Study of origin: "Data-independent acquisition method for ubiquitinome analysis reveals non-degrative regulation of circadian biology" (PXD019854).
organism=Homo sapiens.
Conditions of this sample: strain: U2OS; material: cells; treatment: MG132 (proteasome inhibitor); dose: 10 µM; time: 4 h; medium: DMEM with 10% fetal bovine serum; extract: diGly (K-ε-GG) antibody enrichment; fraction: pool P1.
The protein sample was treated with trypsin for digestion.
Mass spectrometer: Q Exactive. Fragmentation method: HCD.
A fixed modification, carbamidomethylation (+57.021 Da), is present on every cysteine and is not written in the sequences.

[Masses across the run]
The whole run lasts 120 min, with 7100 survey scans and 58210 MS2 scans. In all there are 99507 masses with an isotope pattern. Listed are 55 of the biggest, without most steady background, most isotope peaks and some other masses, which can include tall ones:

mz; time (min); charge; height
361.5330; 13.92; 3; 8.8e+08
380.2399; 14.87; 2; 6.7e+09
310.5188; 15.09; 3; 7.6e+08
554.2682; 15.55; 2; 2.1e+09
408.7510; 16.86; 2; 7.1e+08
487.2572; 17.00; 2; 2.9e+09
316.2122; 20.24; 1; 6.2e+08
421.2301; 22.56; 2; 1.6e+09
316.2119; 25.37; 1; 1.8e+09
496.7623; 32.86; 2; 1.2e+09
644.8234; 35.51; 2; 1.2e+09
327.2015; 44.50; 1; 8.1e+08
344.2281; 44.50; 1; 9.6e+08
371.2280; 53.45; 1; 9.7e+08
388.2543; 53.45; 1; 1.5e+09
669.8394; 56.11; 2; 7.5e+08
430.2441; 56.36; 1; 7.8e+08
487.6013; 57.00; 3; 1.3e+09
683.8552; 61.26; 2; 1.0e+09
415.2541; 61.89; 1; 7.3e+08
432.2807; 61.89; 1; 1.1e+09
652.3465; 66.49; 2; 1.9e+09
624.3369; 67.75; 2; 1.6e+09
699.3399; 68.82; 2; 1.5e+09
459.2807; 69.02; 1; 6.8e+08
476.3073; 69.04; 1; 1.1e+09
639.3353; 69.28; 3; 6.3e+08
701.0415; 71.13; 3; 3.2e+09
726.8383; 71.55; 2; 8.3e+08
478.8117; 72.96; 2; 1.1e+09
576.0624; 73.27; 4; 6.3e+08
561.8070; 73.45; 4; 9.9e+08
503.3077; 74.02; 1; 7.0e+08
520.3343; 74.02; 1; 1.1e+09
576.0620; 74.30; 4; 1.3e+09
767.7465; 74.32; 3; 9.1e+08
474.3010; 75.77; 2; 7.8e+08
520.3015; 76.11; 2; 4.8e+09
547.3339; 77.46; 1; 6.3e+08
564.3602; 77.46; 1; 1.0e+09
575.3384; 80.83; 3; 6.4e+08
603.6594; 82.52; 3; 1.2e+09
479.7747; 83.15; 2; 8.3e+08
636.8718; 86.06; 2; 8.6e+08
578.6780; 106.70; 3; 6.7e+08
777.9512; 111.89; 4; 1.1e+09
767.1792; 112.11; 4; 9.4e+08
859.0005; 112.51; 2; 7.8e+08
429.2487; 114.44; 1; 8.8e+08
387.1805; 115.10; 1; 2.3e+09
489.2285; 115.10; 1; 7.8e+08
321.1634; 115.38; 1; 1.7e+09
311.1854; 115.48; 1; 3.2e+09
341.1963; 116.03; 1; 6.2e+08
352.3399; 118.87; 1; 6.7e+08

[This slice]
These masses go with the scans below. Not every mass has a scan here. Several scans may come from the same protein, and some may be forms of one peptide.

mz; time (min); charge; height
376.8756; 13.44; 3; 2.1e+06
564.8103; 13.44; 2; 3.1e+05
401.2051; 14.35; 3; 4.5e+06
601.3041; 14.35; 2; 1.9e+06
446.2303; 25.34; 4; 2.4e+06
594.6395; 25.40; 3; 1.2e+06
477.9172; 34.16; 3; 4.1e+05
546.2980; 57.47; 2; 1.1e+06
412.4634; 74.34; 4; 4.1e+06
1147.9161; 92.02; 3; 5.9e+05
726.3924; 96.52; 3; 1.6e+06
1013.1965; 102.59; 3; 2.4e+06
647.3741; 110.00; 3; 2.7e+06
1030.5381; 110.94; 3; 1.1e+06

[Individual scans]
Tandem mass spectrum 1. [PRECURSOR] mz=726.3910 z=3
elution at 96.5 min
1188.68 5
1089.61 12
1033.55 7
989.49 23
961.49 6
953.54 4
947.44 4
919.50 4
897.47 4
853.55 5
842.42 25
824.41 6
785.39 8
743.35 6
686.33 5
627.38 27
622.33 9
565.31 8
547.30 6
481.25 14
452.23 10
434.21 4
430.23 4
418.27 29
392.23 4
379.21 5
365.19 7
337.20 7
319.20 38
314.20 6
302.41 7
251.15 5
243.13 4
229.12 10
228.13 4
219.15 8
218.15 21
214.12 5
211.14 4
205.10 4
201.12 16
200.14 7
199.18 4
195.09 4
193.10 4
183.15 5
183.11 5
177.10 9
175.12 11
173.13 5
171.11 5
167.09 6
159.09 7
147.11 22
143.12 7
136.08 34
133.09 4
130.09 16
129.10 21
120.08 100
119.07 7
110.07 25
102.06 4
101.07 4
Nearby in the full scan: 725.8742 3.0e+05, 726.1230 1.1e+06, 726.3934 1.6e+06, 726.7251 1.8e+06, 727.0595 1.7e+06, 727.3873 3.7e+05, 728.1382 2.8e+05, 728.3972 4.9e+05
Peak assignments: no assignments
First choice: unidentified

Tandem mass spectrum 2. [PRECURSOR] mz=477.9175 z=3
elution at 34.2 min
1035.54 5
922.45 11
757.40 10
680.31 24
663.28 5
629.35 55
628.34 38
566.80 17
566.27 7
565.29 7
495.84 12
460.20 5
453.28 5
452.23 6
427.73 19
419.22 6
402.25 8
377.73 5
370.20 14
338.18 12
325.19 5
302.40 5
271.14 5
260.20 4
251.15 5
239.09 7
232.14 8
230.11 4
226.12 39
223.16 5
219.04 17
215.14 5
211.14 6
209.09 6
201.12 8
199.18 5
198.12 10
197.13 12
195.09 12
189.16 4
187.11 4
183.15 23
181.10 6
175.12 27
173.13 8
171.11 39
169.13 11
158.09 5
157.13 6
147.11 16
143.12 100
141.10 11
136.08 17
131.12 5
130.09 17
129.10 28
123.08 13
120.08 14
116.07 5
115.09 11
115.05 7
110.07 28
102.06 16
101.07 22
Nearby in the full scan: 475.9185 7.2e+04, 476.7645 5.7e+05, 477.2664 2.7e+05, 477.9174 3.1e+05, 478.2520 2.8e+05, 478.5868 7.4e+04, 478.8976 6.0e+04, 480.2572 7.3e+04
Peak assignments: 102.06 -> Imm-E; 136.08 -> Imm-Y; 143.12 -> a2; 158.09 -> y1-NH3; 171.11 -> b2; 175.12 -> y1; 338.18 -> y2; 452.23 -> y3; 453.28 -> internal-PLK[GG]; 566.27 -> y4; 566.80 -> y8++; 663.28 -> y5-NH3; 680.31 -> y5; 922.45 -> y6; 1035.54 -> y7
First choice: GLEPLK[GG]NNNYR
Probability correct: 99%
Next best: none in contention
Protein: Glutamate--cysteine ligase catalytic subunit (GCLC, P48506)

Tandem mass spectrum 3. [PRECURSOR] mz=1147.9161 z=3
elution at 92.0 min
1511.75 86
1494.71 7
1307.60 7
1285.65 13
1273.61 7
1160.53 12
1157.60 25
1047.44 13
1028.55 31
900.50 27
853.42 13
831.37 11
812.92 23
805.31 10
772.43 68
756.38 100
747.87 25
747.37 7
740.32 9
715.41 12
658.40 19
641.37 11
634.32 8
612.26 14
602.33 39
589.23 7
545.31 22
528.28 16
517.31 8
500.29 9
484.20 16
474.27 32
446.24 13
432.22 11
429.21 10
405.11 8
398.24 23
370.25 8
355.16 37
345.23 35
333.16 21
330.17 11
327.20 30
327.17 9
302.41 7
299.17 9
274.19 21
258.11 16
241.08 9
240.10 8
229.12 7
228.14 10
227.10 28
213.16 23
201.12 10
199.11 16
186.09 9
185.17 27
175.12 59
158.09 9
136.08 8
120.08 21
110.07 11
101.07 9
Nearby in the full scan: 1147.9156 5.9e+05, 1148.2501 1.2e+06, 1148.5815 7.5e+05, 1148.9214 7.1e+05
Peak assignments: 101.07 -> Imm-Q; 120.08 -> Imm-F; 158.09 -> y1-NH3; 175.12 -> y1; 185.17 -> a2; 186.09 -> internal-NA; 199.11 -> internal-PE-CO; 201.12 -> internal-DI-CO; 213.16 -> b2; 227.10 -> internal-PE; 228.14 -> internal-LN; 229.12 -> internal-DI; 240.10 -> internal-EQ-H2O; 258.11 -> internal-EQ; 274.19 -> y2; 299.17 -> internal-LNA; 327.20 -> b3; 330.17 -> internal-LTD; 333.16 -> internal-NAF; 345.23 -> y3; 355.16 -> internal-PEQ; 370.25 -> a4; 398.24 -> b4; 405.11 -> internal-CDE; 446.24 -> internal-LNAF; 474.27 -> y4; 484.20 -> internal-PEQE; 517.31 -> a5; 528.28 -> b5-NH3; 545.31 -> b5; 602.33 -> y5; 612.26 -> internal-PEQEQ; 634.32 -> y11-H2O++; 641.37 -> b6-NH3; 658.40 -> b6; 715.41 -> y6; 740.32 -> internal-PEQEQQ; 747.37 -> y13-H2O++; 747.87 -> y13-NH3++; 756.38 -> y13++; 772.43 -> y7; 812.92 -> y14++; 900.50 -> y8; 1028.55 -> y9; 1157.60 -> y10; 1285.65 -> y11; 1494.71 -> y13-NH3; 1511.75 -> y13
First choice: VLNAFLK[GG]ACDELTDILPEQEQQGLQEAVR
Probability correct: 99%
Next best: none in contention
Protein: Nesprin-1 (SYNE1, Q8NF91)

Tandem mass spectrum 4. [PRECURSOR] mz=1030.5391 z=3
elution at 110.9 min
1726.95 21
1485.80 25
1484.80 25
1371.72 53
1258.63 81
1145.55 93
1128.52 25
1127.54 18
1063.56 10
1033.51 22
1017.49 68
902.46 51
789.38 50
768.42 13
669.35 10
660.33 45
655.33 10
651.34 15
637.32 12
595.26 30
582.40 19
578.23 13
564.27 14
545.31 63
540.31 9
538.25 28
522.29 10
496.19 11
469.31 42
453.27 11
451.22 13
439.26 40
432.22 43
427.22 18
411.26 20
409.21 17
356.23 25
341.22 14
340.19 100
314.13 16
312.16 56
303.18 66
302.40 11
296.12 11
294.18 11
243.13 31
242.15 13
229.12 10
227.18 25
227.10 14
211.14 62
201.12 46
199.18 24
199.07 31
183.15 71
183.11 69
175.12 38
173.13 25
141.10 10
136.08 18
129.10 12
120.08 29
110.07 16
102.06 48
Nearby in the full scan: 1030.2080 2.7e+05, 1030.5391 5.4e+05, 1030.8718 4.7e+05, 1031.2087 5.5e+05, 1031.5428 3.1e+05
Peak assignments: 102.06 -> Imm-E; 120.08 -> Imm-F; 173.13 -> a2; 175.12 -> y1; 183.11 -> b2-H2O; 183.15 -> internal-PL-CO; 199.18 -> internal-LL-CO; 201.12 -> b2; 211.14 -> internal-PL; 227.10 -> internal-EP; 227.18 -> internal-LL; 229.12 -> internal-EV; 242.15 -> internal-IQ; 243.13 -> internal-LE; 296.12 -> internal-SEP-H2O; 303.18 -> y2; 312.16 -> b3-H2O; 314.13 -> internal-SEP; 340.19 -> internal-EPL; 356.23 -> internal-K[GG]L; 409.21 -> b4-H2O; 427.22 -> b4; 432.22 -> y3; 439.26 -> internal-PLEV; 469.31 -> internal-K[GG]LL; 496.19 -> internal-SFM[Oxidation]N; 522.29 -> b5-H2O; 540.31 -> b5; 545.31 -> y4; 564.27 -> y9-H2O++; 582.40 -> internal-K[GG]LLI; 651.34 -> b6-H2O; 660.33 -> y5; 669.35 -> b6; 768.42 -> b7; 789.38 -> y6; 902.46 -> y7; 1017.49 -> y8; 1127.54 -> y9-H2O; 1128.52 -> y9-NH3; 1145.55 -> y9; 1258.63 -> y10; 1371.72 -> y11; 1484.80 -> y12; 1485.80 -> y12 isotope; 1726.95 -> y13
First choice: LSEPLEVSFM[Oxidation]NVK[GG]LLIQDLEDIEQR isolated at M+1
Probability correct: 98%
Next best: none in contention
Protein: Nesprin-1 (SYNE1, Q8NF91)

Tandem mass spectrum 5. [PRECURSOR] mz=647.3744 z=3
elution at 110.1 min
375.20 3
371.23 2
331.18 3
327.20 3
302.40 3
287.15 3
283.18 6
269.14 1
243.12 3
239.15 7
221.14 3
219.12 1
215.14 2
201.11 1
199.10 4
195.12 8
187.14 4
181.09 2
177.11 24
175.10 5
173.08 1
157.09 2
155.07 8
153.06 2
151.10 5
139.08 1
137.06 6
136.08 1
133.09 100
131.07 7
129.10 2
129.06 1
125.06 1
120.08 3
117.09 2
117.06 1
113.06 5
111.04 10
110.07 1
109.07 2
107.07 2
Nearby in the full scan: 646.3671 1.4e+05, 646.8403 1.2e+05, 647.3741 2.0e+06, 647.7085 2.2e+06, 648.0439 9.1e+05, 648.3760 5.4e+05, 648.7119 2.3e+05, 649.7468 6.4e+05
Peak assignments: no assignments
First choice: no reliable match

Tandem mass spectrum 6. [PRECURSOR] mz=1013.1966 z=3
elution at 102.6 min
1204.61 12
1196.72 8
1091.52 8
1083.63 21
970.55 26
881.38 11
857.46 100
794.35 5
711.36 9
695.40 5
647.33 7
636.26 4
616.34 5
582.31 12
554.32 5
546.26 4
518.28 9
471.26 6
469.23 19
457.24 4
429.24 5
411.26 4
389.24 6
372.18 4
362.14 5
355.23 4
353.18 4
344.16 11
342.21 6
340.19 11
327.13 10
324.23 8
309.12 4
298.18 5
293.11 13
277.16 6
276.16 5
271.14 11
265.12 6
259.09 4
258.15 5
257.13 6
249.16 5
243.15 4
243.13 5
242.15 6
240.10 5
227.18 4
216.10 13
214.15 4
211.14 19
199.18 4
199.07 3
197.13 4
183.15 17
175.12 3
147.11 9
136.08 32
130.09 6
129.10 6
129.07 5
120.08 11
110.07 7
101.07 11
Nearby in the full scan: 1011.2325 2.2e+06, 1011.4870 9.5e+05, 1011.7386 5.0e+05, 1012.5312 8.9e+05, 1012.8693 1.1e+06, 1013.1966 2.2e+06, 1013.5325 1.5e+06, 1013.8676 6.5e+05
Peak assignments: 101.07 -> Imm-Q; 129.10 -> y1-H2O; 130.09 -> y1-NH3; 136.08 -> Imm-Y; 147.11 -> y1; 183.15 -> internal-PL-CO; 199.18 -> internal-LL-CO; 211.14 -> internal-PL; 214.15 -> internal-QL-CO; 216.10 -> internal-SQ; 227.18 -> internal-LL; 242.15 -> internal-QL; 243.13 -> internal-LE; 249.16 -> internal-LY-CO; 257.13 -> internal-QQ; 258.15 -> y2-H2O; 259.09 -> internal-EE; 265.12 -> internal-YE-CO; 276.16 -> y2; 277.16 -> internal-LY; 293.11 -> internal-YE; 298.18 -> internal-SPL; 324.23 -> internal-PLL; 340.19 -> internal-PLE; 342.21 -> b2; 344.16 -> internal-SQQ; 355.23 -> internal-QLL; 372.18 -> internal-LEE; 389.24 -> y3; 411.26 -> internal-SPLL; 429.24 -> y7++; 457.24 -> internal-SQQL; 469.23 -> internal-PLEE; 471.26 -> b3; 518.28 -> y4; 546.26 -> b8++; 582.31 -> internal-PLEEL; 616.34 -> internal-PLLYE; 647.33 -> y5; 711.36 -> internal-PLEELE; 794.35 -> b5; 857.46 -> y7; 881.38 -> b6; 970.55 -> y8; 1083.63 -> y9; 1091.52 -> b8; 1196.72 -> y10; 1204.61 -> b9
First choice: VK[GG]ECYSPLLYESQQLLIPLEELEK isolated at M+2
Probability correct: 98%
Next best: none in contention
Protein: Nesprin-1 (SYNE1, Q8NF91)

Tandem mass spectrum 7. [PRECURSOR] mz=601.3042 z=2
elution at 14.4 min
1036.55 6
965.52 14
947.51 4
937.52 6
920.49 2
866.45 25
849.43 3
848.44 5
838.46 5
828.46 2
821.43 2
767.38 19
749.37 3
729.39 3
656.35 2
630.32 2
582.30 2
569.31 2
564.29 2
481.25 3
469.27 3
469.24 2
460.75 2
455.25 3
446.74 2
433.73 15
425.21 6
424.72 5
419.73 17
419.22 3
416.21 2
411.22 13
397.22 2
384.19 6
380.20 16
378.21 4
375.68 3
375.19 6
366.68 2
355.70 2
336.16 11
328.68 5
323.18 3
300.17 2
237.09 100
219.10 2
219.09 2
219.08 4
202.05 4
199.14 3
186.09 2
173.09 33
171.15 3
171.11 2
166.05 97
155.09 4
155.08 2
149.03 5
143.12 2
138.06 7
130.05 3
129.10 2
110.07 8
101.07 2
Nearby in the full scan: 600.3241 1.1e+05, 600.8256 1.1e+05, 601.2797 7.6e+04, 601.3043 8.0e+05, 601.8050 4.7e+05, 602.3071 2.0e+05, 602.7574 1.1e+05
Peak assignments: 101.07 -> Imm-Q; 110.07 -> Imm-H; 143.12 -> internal-VA-CO; 166.05 -> y1; 171.11 -> internal-VA; 171.15 -> internal-VV-CO; 173.09 -> y2-CH4SO; 186.09 -> internal-GQ; 199.14 -> internal-VV; 219.08 -> y2-H2O; 237.09 -> y2; 336.16 -> y3; 375.19 -> b6-H2O++; 375.68 -> b6-NH3++; 380.20 -> b2; 384.19 -> b6++; 424.72 -> b7-H2O++; 425.21 -> b7-NH3++; 433.73 -> b7++; 481.25 -> b3; 564.29 -> b4-H2O; 569.31 -> precursor-CH4SO++; 582.30 -> b4; 749.37 -> b6-H2O; 767.38 -> b6; 838.46 -> a7; 848.44 -> b7-H2O; 849.43 -> b7-NH3; 866.45 -> b7; 937.52 -> a8; 947.51 -> b8-H2O; 965.52 -> b8; 1036.55 -> b9
First choice: HK[GG]TTGQVVAM[Oxidation]
Probability correct: 99%
Next best: none in contention
Protein: Cyclin-dependent kinase 1 (CDK1, P06493)

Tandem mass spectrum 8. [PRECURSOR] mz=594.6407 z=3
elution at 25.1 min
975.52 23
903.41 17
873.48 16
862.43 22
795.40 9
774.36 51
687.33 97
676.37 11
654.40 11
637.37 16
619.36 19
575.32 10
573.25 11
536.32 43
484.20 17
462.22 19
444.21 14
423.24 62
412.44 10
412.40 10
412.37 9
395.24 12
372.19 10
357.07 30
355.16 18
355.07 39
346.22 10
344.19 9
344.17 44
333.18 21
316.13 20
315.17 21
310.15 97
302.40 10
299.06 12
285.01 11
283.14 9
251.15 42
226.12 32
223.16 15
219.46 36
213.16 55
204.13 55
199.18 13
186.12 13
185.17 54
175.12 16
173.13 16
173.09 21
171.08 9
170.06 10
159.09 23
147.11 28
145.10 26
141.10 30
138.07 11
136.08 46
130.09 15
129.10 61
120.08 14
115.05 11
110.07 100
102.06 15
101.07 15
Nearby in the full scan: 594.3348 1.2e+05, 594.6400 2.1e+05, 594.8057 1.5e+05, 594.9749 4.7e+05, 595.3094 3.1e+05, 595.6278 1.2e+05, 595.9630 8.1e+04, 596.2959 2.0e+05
Peak assignments: 101.07 -> Imm-Q; 102.06 -> Imm-E; 110.07 -> Imm-H; 129.10 -> y1-H2O; 130.09 -> y1-NH3; 145.10 -> a2; 147.11 -> y1; 173.09 -> b2; 186.12 -> y2-H2O; 204.13 -> y2; 223.16 -> internal-HL-CO; 226.12 -> internal-PQ; 251.15 -> internal-HL; 310.15 -> b3; 315.17 -> y3-H2O; 333.18 -> y3; 344.17 -> y6++; 344.19 -> internal-TK[GG]; 355.16 -> internal-PQE; 372.19 -> internal-K[GG]E; 395.24 -> a4; 423.24 -> b4; 444.21 -> y4-H2O; 462.22 -> y4; 484.20 -> internal-PQEE; 536.32 -> b5; 573.25 -> y5-NH3; 619.36 -> b6-H2O; 637.37 -> b6; 687.33 -> y6; 774.36 -> y7; 903.41 -> y8
First choice: TAHLITK[GG]ESPQEEGK
Probability correct: 99%
Next best: none in contention
Protein: Nesprin-1 (SYNE1, Q8NF91)

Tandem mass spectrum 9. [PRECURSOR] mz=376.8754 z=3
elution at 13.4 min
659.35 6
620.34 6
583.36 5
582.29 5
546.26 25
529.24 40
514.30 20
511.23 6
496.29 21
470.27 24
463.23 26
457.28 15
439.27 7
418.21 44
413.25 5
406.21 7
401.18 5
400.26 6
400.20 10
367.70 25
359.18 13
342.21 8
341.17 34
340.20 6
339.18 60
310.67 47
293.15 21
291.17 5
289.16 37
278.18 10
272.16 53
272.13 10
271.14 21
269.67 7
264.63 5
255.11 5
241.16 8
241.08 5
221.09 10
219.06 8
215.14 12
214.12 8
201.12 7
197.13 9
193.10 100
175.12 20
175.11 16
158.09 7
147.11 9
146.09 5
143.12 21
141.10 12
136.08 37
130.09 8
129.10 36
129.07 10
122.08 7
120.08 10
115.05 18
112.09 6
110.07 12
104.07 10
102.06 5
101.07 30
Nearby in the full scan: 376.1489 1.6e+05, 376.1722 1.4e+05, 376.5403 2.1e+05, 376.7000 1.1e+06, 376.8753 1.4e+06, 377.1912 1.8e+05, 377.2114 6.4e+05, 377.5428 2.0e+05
Peak assignments: 101.07 -> Imm-Q; 102.06 -> Imm-E; 112.09 -> Imm-R-NH3; 158.09 -> y1-NH3; 175.12 -> y1; 264.63 -> y4-H2O++; 272.13 -> y2-NH3; 289.16 -> y2; 342.21 -> b2; 400.20 -> y3-H2O; 401.18 -> y3-NH3; 418.21 -> y3; 470.27 -> b3; 529.24 -> y4-NH3; 546.26 -> y4; 583.36 -> b4; 659.35 -> y5
First choice: VK[GG]QLQENR
Probability correct: 99%
Next best: none in contention
Protein: Probable ATP-dependent RNA helicase DHX37 (DHX37, Q8IY37)

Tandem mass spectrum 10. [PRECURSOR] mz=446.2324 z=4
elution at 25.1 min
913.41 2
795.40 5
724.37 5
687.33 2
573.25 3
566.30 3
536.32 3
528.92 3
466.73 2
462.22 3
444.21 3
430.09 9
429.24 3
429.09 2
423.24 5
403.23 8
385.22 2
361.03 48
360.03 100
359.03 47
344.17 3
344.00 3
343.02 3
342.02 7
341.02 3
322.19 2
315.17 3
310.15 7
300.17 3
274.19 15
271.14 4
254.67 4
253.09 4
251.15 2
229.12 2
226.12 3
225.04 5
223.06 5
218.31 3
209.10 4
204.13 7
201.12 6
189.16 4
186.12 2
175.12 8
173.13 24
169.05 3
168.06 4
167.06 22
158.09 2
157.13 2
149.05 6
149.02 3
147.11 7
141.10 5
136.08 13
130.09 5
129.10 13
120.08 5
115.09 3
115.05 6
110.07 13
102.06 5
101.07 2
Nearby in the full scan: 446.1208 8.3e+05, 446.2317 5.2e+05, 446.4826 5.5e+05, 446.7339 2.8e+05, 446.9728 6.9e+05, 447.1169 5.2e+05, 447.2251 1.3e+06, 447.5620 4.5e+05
Same neutral mass as scan 8, in a different charge state and at about the same time. Recurring here: scan 8's b3, b4, b5, y1, y2, y4, y6 and y6++.
Peak assignments: 101.07 -> Imm-Q; 102.06 -> Imm-E; 110.07 -> Imm-H; 129.10 -> y1-H2O; 130.09 -> y1-NH3; 147.11 -> y1; 186.12 -> y2-H2O; 204.13 -> y2; 310.15 -> b3; 315.17 -> y3-H2O; 344.17 -> y6++; 423.24 -> b4; 444.21 -> y4-H2O; 462.22 -> y4; 536.32 -> b5; 573.25 -> y5-NH3; 687.33 -> y6
First choice: TAHLITK[GG]ESPQEEGK
Probability correct: 90%
Next best: none in contention
Protein: Nesprin-1 (SYNE1, Q8NF91)

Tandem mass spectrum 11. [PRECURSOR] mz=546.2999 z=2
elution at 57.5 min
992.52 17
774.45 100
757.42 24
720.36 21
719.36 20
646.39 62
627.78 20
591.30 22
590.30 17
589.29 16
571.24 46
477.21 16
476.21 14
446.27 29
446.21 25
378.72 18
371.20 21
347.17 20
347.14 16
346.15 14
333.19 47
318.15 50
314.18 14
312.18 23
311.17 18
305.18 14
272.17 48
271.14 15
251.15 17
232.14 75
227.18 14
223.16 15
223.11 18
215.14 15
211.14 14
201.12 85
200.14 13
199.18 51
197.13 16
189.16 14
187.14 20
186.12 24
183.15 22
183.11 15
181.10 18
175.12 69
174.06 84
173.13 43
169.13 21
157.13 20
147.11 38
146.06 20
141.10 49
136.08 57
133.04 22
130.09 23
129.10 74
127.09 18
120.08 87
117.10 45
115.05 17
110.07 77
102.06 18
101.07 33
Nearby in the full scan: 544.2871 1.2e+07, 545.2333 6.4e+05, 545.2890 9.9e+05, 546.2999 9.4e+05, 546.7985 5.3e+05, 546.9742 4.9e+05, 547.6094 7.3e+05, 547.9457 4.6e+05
Peak assignments: no assignments
First choice: unassigned

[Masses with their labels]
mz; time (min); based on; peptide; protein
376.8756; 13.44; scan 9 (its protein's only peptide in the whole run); VK[GG]QLQENR; DHX37 (rests on one peptide)
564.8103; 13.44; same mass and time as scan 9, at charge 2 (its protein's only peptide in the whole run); VK[GG]QLQENR; DHX37 (rests on one peptide)
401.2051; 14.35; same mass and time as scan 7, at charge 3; HK[GG]TTGQVVAM[Oxidation]; CDK1
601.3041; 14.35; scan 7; HK[GG]TTGQVVAM[Oxidation]; CDK1
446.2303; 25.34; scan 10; TAHLITK[GG]ESPQEEGK; SYNE1
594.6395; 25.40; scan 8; TAHLITK[GG]ESPQEEGK; SYNE1
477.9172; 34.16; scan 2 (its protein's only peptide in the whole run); GLEPLK[GG]NNNYR; GCLC (rests on one peptide)
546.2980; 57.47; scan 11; unassigned; -
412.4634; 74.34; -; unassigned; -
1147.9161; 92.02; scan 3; VLNAFLK[GG]ACDELTDILPEQEQQGLQEAVR; SYNE1
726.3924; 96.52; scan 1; unassigned; -
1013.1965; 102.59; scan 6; VK[GG]ECYSPLLYESQQLLIPLEELEK isolated at M+2; SYNE1
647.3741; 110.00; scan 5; unassigned; -
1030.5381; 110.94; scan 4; LSEPLEVSFM[Oxidation]NVK[GG]LLIQDLEDIEQR isolated at M+1; SYNE1

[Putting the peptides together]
- Scans 3, 4, 6, 8 and 10: 4 peptides of Nesprin-1 (SYNE1, Q8NF91). These scans cover residues 731-755, 769-783, 799-822 and 974-1002 of its 8797 residues.